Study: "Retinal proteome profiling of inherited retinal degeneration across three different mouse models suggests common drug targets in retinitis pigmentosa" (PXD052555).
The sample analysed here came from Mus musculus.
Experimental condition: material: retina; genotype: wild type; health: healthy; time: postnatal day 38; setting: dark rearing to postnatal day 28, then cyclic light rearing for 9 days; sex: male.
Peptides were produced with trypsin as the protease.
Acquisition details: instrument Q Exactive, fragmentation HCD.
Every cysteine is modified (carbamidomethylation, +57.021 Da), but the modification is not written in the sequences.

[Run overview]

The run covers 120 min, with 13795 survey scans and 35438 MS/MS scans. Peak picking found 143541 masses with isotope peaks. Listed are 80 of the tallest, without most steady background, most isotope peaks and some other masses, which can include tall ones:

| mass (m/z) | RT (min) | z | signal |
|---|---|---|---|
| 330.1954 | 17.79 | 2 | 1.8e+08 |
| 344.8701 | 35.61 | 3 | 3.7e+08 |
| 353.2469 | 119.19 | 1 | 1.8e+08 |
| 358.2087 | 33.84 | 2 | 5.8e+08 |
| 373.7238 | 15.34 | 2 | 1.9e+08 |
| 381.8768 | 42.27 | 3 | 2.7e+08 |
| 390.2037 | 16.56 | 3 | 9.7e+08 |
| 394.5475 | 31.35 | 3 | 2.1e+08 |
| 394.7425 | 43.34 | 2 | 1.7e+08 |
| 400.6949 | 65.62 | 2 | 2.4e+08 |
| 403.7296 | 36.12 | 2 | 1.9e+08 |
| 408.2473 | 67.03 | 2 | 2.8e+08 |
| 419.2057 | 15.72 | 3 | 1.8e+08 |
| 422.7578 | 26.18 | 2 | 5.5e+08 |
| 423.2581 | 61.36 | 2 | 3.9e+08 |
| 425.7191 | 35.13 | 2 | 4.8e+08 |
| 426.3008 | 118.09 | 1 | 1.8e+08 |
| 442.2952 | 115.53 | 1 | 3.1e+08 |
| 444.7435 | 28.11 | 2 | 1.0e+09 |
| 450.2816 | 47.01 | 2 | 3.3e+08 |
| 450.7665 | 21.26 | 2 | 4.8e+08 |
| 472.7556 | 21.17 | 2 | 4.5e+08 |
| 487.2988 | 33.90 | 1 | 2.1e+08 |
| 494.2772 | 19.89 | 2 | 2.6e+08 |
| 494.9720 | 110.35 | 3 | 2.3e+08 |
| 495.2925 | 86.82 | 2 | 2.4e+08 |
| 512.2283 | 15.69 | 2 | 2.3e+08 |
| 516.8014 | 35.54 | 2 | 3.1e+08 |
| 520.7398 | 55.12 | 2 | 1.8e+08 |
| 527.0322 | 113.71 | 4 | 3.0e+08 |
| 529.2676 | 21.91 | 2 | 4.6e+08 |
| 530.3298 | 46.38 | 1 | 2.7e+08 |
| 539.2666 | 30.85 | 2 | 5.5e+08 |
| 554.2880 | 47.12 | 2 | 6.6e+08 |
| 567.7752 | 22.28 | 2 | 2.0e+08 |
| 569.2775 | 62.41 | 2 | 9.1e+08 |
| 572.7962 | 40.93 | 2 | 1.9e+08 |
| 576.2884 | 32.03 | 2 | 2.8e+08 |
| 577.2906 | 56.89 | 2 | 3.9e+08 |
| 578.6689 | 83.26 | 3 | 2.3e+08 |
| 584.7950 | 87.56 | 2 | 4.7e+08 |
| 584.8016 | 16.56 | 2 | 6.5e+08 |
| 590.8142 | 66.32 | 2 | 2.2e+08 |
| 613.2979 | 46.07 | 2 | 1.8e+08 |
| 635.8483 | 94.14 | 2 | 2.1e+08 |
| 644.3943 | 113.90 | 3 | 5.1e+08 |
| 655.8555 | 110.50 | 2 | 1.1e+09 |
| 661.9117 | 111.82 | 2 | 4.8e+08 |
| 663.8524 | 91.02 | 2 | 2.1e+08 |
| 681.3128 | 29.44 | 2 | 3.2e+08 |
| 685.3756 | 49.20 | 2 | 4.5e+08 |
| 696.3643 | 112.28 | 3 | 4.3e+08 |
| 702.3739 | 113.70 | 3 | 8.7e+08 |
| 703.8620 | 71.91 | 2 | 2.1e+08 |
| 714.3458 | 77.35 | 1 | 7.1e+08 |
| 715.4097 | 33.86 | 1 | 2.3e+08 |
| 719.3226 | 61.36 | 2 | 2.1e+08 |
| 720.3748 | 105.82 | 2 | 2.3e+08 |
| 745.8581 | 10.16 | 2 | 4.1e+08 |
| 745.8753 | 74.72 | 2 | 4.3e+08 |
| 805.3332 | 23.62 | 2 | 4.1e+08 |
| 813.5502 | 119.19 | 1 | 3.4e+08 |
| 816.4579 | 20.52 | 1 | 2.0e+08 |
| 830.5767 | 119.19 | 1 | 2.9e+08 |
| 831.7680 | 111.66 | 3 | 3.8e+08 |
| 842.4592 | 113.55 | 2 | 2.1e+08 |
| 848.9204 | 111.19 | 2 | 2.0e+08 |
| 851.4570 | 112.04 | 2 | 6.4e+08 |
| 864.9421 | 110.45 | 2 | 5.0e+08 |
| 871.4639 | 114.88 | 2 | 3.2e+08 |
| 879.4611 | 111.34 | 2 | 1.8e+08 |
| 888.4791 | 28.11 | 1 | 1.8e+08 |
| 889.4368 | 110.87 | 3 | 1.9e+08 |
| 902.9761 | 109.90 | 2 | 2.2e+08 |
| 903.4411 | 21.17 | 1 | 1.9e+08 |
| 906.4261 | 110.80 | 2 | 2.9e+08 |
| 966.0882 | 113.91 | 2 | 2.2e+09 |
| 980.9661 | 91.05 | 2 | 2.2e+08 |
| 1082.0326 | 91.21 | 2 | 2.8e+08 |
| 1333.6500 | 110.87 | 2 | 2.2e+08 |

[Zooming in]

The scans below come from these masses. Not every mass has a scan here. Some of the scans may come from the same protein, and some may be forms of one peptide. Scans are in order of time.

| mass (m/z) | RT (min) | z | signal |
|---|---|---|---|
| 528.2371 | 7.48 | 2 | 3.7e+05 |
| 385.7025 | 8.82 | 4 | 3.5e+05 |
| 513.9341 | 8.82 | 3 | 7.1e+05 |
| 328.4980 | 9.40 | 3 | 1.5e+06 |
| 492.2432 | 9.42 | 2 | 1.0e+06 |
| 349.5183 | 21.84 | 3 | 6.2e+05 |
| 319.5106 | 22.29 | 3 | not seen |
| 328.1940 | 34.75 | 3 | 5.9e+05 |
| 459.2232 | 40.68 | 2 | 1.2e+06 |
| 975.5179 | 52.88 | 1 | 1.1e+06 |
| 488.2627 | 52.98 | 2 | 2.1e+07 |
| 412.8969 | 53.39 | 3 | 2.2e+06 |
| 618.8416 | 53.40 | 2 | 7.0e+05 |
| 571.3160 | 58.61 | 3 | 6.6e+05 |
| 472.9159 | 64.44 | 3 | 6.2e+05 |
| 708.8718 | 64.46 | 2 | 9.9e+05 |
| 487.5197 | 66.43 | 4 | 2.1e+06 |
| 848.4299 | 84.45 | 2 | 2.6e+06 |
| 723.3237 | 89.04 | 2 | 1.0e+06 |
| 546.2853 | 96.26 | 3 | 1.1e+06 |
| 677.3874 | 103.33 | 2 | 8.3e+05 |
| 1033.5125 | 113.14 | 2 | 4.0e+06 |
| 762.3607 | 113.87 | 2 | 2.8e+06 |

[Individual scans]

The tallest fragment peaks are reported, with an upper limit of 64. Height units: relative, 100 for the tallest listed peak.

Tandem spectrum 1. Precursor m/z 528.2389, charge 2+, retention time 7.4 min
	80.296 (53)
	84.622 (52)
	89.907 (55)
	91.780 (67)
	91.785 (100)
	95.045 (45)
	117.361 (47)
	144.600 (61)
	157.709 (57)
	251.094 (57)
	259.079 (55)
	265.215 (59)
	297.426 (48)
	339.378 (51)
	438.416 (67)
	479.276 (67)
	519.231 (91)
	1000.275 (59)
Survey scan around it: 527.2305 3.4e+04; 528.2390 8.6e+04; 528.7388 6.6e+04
Peak annotations:
519.231	b4
Best hit: AWNFCTTR [60%]
Protein: Uncharacterized protein (Gm5532, Q3UI92), if the peptide is right

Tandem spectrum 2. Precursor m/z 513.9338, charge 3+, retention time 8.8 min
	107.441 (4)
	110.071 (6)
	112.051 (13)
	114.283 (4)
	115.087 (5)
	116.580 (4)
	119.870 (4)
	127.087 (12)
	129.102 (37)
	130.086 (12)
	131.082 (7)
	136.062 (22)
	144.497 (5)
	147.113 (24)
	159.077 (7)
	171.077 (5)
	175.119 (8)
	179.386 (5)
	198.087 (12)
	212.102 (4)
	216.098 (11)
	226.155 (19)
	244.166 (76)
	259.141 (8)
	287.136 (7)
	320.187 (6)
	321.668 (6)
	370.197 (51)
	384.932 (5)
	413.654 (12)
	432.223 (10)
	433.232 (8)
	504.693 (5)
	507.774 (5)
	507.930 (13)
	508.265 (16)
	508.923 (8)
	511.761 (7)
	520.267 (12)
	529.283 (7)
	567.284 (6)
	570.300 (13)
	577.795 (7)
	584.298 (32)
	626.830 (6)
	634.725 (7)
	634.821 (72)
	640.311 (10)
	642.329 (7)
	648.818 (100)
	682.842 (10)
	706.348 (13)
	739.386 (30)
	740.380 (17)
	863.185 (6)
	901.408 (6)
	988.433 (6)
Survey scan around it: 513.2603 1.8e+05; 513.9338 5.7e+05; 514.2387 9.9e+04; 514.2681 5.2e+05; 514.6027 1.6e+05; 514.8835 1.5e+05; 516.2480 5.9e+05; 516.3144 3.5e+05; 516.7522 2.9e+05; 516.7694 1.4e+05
Peak annotations:
147.113	y1
244.166	y2
577.795	y10^2+
159.077	b2
320.187	b6^2+
433.232	b8^2+
520.267	b10^2+
584.298	b11^2+
648.818	b12^2+
129.102	y1-H2O
130.086	y1-NH3
226.155	y2-H2O
682.842	y12-NH3^2+
212.102	b3-H2O
511.761	b10-NH3^2+
640.311	b12-NH3^2+
131.082	a2
507.930	parent-H2O^3+
508.265	parent-NH3^3+
567.284	int PRPES
Best hit: ASARPRPESSQEPK [99%]
Protein: Protein bassoon (Bsn, O88737)
Likely co-fragmented peptide: ASGAPPGGQQR (2+, m/z 513.26): y1 175.119, b3 216.098, b4 287.136, y6 642.329, y7 739.386

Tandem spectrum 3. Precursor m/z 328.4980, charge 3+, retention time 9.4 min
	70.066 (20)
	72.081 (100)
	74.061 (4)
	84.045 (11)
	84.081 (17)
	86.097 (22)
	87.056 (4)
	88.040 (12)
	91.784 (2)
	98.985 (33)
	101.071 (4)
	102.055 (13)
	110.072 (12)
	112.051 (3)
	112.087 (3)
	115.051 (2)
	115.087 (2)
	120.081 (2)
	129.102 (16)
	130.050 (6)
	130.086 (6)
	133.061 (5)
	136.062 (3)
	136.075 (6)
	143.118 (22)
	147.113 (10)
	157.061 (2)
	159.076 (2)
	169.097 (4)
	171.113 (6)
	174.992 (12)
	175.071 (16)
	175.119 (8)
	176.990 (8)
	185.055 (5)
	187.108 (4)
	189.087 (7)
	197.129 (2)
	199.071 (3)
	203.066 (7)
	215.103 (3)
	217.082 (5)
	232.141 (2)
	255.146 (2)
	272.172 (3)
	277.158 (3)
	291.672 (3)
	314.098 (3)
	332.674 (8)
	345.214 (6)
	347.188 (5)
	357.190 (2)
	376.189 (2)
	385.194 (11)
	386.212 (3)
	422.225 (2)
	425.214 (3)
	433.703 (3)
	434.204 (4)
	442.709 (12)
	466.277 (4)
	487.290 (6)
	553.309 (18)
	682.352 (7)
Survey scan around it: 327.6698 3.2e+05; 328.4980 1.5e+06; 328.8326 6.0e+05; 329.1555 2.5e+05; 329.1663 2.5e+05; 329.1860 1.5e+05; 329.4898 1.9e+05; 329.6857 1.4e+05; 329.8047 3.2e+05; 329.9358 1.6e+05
Peak annotations:
147.113	y1
74.061	y1^2+
466.277	y3
553.309	y4
277.158	y4^2+
682.352	y5
385.194	y6^2+
442.709	y7^2+
215.103	b2
129.102	y1-H2O
130.086	y1-NH3
332.674	y5-H2O^2+
376.189	y6-H2O^2+
433.703	y7-H2O^2+
187.108	a2
72.081	Imm-V
84.045	Imm-E-H2O
84.081	Imm-K-NH3
88.040	Imm-D
102.055	Imm-E
112.087	Imm-R-NH3
136.075	Imm-Y
Best hit: VDSESYRK [99%]
Protein: Enolase-phosphatase E1 (Enoph1, Q8BGB7)

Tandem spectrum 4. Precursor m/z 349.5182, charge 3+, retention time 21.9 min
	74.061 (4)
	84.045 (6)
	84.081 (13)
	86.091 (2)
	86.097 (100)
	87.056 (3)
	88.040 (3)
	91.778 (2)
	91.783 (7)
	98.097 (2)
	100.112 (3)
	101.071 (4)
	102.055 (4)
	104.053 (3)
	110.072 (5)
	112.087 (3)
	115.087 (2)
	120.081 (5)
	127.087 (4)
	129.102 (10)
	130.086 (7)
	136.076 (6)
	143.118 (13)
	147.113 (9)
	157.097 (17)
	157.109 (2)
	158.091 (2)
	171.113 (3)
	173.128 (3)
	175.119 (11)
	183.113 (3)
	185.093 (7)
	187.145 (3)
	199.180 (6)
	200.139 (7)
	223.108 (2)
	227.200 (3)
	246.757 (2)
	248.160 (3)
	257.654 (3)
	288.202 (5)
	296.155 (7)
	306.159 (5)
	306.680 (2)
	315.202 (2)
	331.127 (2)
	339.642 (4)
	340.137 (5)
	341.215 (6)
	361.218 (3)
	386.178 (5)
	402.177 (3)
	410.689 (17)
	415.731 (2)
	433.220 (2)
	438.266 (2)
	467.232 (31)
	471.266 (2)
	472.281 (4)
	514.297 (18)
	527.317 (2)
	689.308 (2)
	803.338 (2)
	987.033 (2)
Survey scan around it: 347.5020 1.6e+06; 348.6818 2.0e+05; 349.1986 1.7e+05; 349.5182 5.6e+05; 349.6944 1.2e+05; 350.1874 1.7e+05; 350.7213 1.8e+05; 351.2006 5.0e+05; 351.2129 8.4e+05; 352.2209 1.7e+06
Peak annotations:
175.119	y1
306.159	y2
296.155	y4^2+
410.689	y6^2+
467.232	y7^2+
341.215	b3
306.680	b5^2+
157.109	y1-H2O
158.091	y1-NH3
689.308	y5-NH3
803.338	y6-NH3
402.177	y6-NH3^2+
199.180	a2
386.178	int NDR
84.045	Imm-E-H2O
86.097	Imm-L/I
87.056	Imm-N
88.040	Imm-D
102.055	Imm-E
104.053	Imm-M
112.087	Imm-R-NH3
Best hit: IINDREMR [99%]
Protein: ADP-ribosylation factor 6 (Arf6, P62331)

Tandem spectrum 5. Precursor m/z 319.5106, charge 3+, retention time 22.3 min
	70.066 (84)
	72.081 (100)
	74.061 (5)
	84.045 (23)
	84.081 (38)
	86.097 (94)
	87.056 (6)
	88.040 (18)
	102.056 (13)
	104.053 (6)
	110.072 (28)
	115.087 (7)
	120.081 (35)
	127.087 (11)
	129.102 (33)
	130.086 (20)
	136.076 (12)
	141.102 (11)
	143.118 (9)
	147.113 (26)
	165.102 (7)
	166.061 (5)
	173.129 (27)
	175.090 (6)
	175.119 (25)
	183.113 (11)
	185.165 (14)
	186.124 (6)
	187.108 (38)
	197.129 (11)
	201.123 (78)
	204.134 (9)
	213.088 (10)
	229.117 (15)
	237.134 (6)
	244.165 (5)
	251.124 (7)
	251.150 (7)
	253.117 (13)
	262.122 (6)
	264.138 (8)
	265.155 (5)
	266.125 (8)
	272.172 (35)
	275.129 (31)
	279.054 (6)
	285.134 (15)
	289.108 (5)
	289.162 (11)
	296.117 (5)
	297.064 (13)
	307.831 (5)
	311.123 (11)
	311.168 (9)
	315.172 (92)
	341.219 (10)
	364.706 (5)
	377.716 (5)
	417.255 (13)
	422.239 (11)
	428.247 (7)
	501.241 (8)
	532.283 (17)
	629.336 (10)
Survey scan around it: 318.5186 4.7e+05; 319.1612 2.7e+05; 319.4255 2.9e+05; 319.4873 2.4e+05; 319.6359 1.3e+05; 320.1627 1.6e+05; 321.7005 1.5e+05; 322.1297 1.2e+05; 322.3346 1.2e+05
Peak annotations:
147.113	y1
74.061	y1^2+
417.255	y3
532.283	y4
629.336	y5
315.172	y5^2+
364.706	y6^2+
229.117	b2
129.102	y1-H2O
130.086	y1-NH3
88.040	a1
201.123	a2
197.129	int VP
213.088	int PD
70.066	Imm-P
72.081	Imm-V
84.081	Imm-K-NH3
86.097	Imm-L/I
87.056	Imm-N
Best hit: DLVPDNRK [99%]
Protein: RNA transcription, translation and transport factor protein (RTRAF, Q9CQE8)

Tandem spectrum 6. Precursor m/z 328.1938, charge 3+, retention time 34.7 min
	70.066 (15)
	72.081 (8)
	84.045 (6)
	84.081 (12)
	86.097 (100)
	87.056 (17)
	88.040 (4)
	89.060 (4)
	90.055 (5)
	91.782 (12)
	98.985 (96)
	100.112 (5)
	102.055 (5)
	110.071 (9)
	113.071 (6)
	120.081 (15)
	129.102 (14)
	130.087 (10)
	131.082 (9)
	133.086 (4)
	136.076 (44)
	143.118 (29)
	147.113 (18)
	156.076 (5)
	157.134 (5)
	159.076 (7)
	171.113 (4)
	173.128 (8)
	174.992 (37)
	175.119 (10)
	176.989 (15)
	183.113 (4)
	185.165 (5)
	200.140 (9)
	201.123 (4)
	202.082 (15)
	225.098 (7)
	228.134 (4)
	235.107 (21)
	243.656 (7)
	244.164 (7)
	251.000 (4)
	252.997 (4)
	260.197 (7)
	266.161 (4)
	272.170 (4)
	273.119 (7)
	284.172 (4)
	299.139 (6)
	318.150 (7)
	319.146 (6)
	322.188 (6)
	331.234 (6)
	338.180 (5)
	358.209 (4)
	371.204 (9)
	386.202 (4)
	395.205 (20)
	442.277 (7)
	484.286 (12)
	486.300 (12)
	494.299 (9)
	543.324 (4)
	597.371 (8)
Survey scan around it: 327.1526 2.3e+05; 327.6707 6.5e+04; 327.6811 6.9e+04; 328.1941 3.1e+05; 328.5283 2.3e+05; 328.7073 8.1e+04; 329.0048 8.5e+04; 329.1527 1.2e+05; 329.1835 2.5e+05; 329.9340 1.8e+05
Peak annotations:
147.113	y1
284.172	y2
371.204	y3
484.286	y4
597.371	y5
159.076	b2
273.119	b3
386.202	b4
129.102	y1-H2O
130.087	y1-NH3
266.161	y2-H2O
131.082	a2
358.209	a4
322.188	parent-H2O^3+
338.180	int LSH
84.081	Imm-K-NH3
86.097	Imm-L/I
87.056	Imm-N
110.071	Imm-H
Best hit: ASNLLLSHK [99%]
Protein: Serine/threonine-protein kinase VRK1 (Vrk1, Q80X41)

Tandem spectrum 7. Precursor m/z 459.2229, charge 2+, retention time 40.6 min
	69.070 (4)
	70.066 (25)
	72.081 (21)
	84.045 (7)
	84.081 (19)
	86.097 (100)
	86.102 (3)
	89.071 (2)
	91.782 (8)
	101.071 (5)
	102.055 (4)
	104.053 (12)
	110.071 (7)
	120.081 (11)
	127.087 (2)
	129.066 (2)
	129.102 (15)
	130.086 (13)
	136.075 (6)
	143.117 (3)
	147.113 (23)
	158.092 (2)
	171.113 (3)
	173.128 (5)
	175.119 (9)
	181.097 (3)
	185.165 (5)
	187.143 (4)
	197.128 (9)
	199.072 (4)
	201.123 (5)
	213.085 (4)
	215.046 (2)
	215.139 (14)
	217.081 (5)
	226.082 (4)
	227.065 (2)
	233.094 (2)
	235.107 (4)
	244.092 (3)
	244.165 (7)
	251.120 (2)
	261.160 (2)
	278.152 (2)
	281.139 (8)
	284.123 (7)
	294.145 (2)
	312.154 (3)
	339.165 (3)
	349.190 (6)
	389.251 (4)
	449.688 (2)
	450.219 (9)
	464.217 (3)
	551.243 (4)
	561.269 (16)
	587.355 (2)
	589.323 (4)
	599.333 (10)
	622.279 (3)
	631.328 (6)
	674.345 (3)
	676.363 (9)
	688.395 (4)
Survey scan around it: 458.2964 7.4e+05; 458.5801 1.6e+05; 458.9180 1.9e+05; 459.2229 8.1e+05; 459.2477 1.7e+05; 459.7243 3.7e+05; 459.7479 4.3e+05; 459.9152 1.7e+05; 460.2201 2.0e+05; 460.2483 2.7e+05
Peak annotations:
147.113	y1
278.152	y2
349.190	y3
464.217	y4
561.269	y5
281.139	y5^2+
244.092	b2
129.102	y1-H2O
130.086	y1-NH3
226.082	b2-H2O
227.065	b2-NH3
339.165	b3-H2O
551.243	b5-H2O
622.279	b6-H2O
101.071	a1
450.219	parent-H2O^2+
213.085	int PD
284.123	int PDA
70.066	Imm-P
84.045	Imm-Q-NH3
84.081	Imm-K-NH3
86.097	Imm-L/I
104.053	Imm-M
Best hit: QDLPDAMK [99%]
Protein: ADP-ribosylation factor 6 (Arf6, P62331)

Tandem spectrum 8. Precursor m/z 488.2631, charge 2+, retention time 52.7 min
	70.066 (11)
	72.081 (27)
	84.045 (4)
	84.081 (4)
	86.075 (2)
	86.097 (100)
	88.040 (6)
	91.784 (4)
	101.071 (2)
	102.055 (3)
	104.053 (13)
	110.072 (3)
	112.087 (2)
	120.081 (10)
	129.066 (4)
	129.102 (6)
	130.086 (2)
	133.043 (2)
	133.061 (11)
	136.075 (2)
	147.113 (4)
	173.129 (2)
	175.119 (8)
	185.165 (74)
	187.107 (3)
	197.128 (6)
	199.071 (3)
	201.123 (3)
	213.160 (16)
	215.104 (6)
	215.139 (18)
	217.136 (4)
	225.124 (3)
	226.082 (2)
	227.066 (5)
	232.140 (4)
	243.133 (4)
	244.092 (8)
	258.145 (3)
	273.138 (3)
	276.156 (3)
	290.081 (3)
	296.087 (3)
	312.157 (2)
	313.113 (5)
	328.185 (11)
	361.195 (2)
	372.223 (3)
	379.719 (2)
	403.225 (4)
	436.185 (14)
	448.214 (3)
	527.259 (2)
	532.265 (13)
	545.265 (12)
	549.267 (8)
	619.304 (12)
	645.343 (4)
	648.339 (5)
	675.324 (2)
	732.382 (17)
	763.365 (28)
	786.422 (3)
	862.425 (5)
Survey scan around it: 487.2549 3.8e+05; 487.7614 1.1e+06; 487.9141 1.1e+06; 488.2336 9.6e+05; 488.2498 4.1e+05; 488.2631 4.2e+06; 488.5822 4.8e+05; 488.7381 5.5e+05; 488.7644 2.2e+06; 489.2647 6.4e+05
Peak annotations:
147.113	y1
276.156	y2
436.185	y3
549.267	y4
648.339	y5
763.365	y6
862.425	y7
213.160	b2
328.185	b3
129.102	y1-H2O
130.086	y1-NH3
258.145	y2-H2O
185.165	a2
187.107	int VD-CO
215.104	int VD
290.081	int CE
72.081	Imm-V
84.045	Imm-E-H2O
84.081	Imm-K-NH3
86.097	Imm-L/I
88.040	Imm-D
102.055	Imm-E
133.043	Imm-C(cam)
Best hit: LVDVICEK [99%]
Protein: Ras-related protein Rab-3A (Rab3a, P63011)

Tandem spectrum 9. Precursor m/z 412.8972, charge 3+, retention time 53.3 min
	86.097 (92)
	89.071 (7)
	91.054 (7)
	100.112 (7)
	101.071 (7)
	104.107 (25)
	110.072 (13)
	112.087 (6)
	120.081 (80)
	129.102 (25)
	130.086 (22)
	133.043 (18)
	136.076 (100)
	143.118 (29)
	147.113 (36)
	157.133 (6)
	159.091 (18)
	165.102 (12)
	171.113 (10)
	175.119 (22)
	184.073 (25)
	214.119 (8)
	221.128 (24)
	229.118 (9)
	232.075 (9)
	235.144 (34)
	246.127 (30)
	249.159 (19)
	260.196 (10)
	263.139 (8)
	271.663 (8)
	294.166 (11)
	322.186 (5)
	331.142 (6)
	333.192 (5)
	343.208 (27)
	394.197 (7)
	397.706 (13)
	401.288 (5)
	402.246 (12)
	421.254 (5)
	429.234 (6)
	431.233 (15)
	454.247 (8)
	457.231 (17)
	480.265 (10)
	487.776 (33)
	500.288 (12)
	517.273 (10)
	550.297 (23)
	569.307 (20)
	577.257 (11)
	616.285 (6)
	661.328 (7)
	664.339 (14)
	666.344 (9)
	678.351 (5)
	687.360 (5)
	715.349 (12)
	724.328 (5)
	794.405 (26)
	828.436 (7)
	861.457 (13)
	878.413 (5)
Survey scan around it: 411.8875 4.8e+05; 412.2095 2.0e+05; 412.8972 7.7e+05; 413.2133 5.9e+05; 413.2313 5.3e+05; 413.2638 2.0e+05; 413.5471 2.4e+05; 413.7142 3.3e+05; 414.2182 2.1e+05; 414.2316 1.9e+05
Peak annotations:
147.113	y1
260.196	y2
861.457	y7
431.233	y7^2+
487.776	y8^2+
569.307	y9^2+
263.139	b2
878.413	b7
129.102	y1-H2O
130.086	y1-NH3
235.144	a2
86.097	Imm-L/I
112.087	Imm-R-NH3
133.043	Imm-C(cam)
136.076	Imm-Y
Best hit: VYIACRDVLK [99%]
Protein: Retinol dehydrogenase 12 (Rdh12, Q8BYK4)
Likely co-fragmented peptide: VACIGAWHPAR (3+, m/z 413.21): b2 171.113, y1 175.119, b3 331.142, y3 343.208, y4 480.265, y5 666.344, y7 794.405

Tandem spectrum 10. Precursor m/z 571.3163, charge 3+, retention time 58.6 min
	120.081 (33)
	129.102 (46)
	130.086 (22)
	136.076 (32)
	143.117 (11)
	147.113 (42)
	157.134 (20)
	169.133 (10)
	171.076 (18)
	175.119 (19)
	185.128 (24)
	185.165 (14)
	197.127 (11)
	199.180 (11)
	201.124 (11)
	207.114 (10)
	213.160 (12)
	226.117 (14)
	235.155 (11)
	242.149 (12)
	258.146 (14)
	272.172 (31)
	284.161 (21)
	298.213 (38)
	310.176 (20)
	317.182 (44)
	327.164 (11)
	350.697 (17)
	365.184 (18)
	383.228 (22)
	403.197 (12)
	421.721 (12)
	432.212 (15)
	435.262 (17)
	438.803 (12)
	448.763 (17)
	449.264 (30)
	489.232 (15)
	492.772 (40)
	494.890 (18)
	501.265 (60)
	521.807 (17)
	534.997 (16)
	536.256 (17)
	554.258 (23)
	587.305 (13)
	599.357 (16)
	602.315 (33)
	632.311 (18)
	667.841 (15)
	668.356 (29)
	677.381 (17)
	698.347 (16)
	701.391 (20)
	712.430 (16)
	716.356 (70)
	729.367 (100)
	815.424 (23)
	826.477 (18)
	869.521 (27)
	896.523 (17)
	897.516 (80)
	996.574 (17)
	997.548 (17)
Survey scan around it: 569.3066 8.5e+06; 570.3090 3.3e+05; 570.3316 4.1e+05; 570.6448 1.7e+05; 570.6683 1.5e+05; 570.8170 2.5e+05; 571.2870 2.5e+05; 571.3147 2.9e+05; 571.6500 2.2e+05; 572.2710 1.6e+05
Peak annotations:
147.113	y1
501.265	y4
602.315	y5
716.356	y6
815.424	y7
201.124	b2
599.357	b5
712.430	b6
826.477	b8
897.516	b9
449.264	b9^2+
996.574	b10
129.102	y1-H2O
130.086	y1-NH3
258.146	y2-H2O
698.347	y6-H2O
869.521	a9
327.164	int TPQ
Best hit: ISRLELGGAVNTPQEK [99%]
Protein: BBSome complex member BBS7 (Bbs7, Q8K2G4)

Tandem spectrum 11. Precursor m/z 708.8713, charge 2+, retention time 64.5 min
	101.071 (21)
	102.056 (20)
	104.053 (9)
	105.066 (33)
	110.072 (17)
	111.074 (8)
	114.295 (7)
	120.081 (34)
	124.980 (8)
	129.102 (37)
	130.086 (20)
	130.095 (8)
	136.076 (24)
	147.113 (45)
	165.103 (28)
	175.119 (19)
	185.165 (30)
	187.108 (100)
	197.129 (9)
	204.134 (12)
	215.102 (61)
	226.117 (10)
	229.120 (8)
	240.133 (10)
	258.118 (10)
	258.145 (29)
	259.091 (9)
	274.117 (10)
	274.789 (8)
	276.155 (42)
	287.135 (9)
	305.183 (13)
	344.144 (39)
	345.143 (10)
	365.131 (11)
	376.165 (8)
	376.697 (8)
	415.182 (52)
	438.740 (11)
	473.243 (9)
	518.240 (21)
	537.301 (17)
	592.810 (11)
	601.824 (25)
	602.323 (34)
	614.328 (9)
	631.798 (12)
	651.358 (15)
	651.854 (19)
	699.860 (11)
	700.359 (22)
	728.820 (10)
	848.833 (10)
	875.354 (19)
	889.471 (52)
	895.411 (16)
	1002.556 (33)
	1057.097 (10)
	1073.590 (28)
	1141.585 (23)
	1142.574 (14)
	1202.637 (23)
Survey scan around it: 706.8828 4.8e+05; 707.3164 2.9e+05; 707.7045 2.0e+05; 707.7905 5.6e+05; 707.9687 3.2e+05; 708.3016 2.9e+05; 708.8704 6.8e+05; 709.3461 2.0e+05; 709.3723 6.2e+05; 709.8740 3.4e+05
Peak annotations:
147.113	y1
276.155	y2
889.471	y7
1002.556	y8
1073.590	y9
537.301	y9^2+
1202.637	y10
601.824	y10^2+
651.358	y11^2+
215.102	b2
344.144	b3
415.182	b4
1141.585	b10
129.102	y1-H2O
130.086	y1-NH3
258.145	y2-H2O
187.108	a2
699.860	parent-H2O^2+
700.359	parent-NH3^2+
229.120	int VE
259.091	int EE
101.071	Imm-Q
102.056	Imm-E
602.323	y10^2+ M+1
651.854	y11^2+ M+1
Best hit: DVEALSQRLEEK [99%]
Protein: Myosin-10 (Myh10, Q61879)

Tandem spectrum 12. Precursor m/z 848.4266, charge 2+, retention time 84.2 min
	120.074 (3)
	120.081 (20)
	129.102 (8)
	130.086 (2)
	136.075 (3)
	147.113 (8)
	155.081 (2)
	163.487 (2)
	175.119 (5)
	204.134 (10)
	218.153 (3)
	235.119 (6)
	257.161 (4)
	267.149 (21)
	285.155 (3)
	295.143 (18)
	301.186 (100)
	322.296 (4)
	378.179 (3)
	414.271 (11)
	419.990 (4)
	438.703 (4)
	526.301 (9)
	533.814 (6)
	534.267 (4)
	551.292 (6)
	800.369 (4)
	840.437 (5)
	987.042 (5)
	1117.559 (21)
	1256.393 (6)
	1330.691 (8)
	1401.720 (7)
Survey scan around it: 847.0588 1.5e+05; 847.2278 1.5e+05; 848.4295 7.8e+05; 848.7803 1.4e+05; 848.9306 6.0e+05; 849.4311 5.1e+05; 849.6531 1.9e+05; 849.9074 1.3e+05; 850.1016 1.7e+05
Peak annotations:
147.113	y1
204.134	y2
301.186	y3
414.271	y4
1117.559	y10
1330.691	y13
1401.720	y14
295.143	b2
129.102	y1-H2O
130.086	y1-NH3
267.149	a2
155.081	int PG
285.155	int AGGV
120.081	Imm-F
Best hit: FFAGGVCTTNVQIPGK [90%]
Protein: Retinol dehydrogenase 12 (Rdh12, Q8BYK4)

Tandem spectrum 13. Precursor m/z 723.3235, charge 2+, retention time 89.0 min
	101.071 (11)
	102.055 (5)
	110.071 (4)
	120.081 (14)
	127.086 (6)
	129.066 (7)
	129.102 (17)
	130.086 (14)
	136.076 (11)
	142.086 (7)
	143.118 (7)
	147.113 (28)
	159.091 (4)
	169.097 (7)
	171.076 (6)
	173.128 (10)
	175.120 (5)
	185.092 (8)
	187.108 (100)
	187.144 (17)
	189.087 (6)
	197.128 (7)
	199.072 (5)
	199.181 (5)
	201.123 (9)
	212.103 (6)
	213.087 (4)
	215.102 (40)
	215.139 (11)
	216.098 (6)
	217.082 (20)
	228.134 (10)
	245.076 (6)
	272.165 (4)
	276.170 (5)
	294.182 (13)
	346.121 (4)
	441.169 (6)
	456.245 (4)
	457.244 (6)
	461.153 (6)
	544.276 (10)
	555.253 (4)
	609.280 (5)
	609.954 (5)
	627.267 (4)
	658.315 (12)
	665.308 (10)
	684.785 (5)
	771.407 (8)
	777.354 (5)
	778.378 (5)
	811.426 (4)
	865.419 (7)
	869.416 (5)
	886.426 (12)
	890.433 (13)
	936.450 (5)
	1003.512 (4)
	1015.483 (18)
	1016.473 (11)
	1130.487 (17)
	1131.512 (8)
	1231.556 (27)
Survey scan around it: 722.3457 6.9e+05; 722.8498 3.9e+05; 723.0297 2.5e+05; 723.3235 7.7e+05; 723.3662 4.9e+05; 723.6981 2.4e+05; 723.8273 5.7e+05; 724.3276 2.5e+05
Peak annotations:
147.113	y1
294.182	y2
457.244	y3
544.276	y4
658.315	y5
771.407	y6
886.426	y7
1015.483	y8
1130.487	y9
1231.556	y10
215.102	b2
129.102	y1-H2O
130.086	y1-NH3
276.170	y2-H2O
869.416	y7-NH3
187.108	a2
173.128	int VT-CO
189.087	int TD-CO
199.072	int TD-H2O
201.123	int VT
217.082	int TD
228.134	int LN
245.076	int DE
461.153	int TDED
102.055	Imm-E
120.081	Imm-F
136.076	Imm-Y
Best hit: DVTDEDLNSYFK [99%]
Protein: 3-hydroxyisobutyryl-CoA hydrolase, mitochondrial (Hibch, Q8QZS1)

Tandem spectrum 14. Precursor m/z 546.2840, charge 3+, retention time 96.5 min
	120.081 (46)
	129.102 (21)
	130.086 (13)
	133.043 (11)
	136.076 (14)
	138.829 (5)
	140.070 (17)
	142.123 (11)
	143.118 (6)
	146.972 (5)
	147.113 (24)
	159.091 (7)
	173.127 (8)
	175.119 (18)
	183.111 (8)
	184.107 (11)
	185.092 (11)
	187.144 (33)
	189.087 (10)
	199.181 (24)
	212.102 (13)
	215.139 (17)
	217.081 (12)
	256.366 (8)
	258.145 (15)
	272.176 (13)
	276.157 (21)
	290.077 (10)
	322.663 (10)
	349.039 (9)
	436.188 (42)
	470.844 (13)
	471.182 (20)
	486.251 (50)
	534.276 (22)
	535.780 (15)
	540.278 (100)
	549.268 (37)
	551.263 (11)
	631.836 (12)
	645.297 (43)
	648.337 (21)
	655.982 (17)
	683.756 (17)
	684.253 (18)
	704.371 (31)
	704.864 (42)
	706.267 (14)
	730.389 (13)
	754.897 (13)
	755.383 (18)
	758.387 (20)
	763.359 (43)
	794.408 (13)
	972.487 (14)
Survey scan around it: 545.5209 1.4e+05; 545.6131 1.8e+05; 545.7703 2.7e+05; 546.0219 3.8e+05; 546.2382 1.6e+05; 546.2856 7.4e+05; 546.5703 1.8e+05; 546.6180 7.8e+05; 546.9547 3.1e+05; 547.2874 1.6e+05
Against scan 8, the neutral mass is about 661.32 Da heavier. Recurring here: that scan's y1, y2, y3, y4, y5 and y6.
Peak annotations:
147.113	y1
276.157	y2
436.188	y3
549.268	y4
648.337	y5
763.359	y6
704.371	y11^2+
754.897	y12^2+
129.102	y1-H2O
130.086	y1-NH3
258.145	y2-H2O
212.102	b2-H2O
645.297	b5-NH3
322.663	b5-H2O^2+
758.387	b6-NH3
972.487	b8-NH3
486.251	b8-H2O^2+
535.780	b9-H2O^2+
540.278	parent-H2O^3+
120.081	Imm-F
133.043	Imm-C(cam)
Best hit: QTFERLVDVICEK [99%]
Protein: Ras-related protein Rab-3A (Rab3a, P63011)

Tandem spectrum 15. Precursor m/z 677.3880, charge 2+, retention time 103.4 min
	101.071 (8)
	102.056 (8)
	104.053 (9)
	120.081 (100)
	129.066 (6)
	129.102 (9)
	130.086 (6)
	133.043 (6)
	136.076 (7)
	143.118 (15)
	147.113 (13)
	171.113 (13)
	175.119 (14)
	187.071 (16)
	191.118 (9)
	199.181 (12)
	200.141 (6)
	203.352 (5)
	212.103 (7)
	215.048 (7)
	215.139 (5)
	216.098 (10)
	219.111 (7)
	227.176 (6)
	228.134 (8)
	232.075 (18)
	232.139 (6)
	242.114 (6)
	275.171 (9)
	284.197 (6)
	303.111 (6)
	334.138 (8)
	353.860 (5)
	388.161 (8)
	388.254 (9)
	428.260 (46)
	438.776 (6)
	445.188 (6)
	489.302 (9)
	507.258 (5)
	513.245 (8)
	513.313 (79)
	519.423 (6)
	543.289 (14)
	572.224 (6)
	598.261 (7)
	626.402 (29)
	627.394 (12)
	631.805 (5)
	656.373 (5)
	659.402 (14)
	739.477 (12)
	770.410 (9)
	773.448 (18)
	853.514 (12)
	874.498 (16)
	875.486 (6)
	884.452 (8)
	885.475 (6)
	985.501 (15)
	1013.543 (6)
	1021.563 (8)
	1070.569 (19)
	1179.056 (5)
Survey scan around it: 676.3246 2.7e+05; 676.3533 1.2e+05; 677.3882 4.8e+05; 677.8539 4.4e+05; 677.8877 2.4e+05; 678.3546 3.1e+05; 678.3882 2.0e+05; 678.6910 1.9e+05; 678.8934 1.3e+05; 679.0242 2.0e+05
Peak annotations:
175.119	y1
513.313	y4
626.402	y5
739.477	y6
853.514	y7
1013.543	y8
1070.569	y9
171.113	b2
284.197	b3
598.261	b6-NH3
143.118	a2
388.161	int CNI
445.188	int LGCN
101.071	Imm-Q
133.043	Imm-C(cam)
Best hit: GLLGCNIIPLQR [99%]
Protein: 26S proteasome non-ATPase regulatory subunit 9 (Psmd9, Q9CR00)

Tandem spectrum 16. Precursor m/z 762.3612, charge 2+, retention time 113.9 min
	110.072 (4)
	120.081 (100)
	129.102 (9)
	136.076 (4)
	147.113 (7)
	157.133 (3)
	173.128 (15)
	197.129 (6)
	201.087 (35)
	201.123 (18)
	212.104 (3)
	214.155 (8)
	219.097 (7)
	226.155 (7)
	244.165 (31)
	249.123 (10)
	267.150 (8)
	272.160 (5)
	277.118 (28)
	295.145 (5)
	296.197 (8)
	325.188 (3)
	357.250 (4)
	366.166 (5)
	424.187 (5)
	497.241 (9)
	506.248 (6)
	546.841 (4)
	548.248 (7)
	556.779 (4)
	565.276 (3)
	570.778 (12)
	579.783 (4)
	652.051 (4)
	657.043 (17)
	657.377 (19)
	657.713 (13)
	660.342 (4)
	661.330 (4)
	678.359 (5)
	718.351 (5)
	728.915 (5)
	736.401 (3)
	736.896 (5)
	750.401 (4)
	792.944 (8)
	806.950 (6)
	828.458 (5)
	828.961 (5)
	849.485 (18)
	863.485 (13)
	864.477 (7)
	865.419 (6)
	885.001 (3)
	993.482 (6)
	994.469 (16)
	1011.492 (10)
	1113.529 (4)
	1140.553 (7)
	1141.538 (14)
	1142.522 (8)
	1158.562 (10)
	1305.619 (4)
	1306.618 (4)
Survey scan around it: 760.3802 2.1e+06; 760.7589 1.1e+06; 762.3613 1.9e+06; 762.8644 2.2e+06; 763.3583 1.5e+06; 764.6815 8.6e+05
Peak annotations:
219.097	y2
366.166	y3
565.276	b5
678.359	b6
1011.492	b9
506.248	b9^2+
1158.562	b10
579.783	b10^2+
1305.619	b11
201.087	y2-H2O
548.248	b5-NH3
660.342	b6-H2O
661.330	b6-NH3
718.351	b7-NH3
865.419	b8-NH3
993.482	b9-H2O
994.469	b9-NH3
497.241	b9-H2O^2+
1140.553	b10-H2O
1141.538	b10-NH3
570.778	b10-H2O^2+
214.155	a2
249.123	int FE-CO
267.150	int FF-CO
277.118	int FE
295.145	int FF
424.187	int FEF
110.072	Imm-H
120.081	Imm-F
1306.618	b11 M+1
Best hit: QLADHLGFEFFEA [90%]
Protein: Ras-related protein Rab-3A (Rab3a, P63011)

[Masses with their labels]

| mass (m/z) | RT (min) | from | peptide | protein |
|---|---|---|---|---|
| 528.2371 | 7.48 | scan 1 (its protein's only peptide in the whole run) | AWNFCTTR (uncertain) | Uncharacterized protein (Q3UI92), if the peptide is right (rests on one peptide) |
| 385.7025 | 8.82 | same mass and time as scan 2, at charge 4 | ASARPRPESSQEPK | Bsn |
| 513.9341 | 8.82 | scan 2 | ASARPRPESSQEPK | Bsn |
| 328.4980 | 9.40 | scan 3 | VDSESYRK | Enoph1 |
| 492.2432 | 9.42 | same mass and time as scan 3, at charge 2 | VDSESYRK | Enoph1 |
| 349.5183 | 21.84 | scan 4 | IINDREMR | Arf6 |
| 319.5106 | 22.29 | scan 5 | DLVPDNRK | RTRAF |
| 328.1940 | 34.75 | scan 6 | ASNLLLSHK | Vrk1 |
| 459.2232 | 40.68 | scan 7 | QDLPDAMK | Arf6 |
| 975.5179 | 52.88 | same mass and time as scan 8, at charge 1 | LVDVICEK | Rab3a |
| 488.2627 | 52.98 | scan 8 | LVDVICEK | Rab3a |
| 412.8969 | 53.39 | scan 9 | VYIACRDVLK | Rdh12 |
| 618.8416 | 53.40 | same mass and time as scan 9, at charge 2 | VYIACRDVLK | Rdh12 |
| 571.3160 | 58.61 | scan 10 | ISRLELGGAVNTPQEK | Bbs7 |
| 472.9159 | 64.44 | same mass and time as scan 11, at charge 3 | DVEALSQRLEEK | Myh10 |
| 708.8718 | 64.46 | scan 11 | DVEALSQRLEEK | Myh10 |
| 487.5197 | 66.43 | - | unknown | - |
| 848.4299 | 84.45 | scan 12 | FFAGGVCTTNVQIPGK | Rdh12 |
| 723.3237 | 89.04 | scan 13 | DVTDEDLNSYFK | Hibch |
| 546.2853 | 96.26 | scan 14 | QTFERLVDVICEK | Rab3a |
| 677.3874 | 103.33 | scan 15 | GLLGCNIIPLQR | Psmd9 |
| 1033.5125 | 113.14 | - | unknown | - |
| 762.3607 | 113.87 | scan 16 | QLADHLGFEFFEA | Rab3a |

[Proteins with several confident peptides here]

- Scans 4 and 7: 2 peptides of ADP-ribosylation factor 6 (Arf6, P62331). These scans cover residues 106-113 and 124-131 of its 175 residues.
- Scans 8, 14 and 16: 3 peptides of Ras-related protein Rab-3A (Rab3a, P63011). These scans cover residues 152-164 and 174-186 of its 220 residues.
- Scans 9 and 12: 2 peptides of Retinol dehydrogenase 12 (Rdh12, Q8BYK4). These scans cover residues 25-40 and 66-75 of its 316 residues.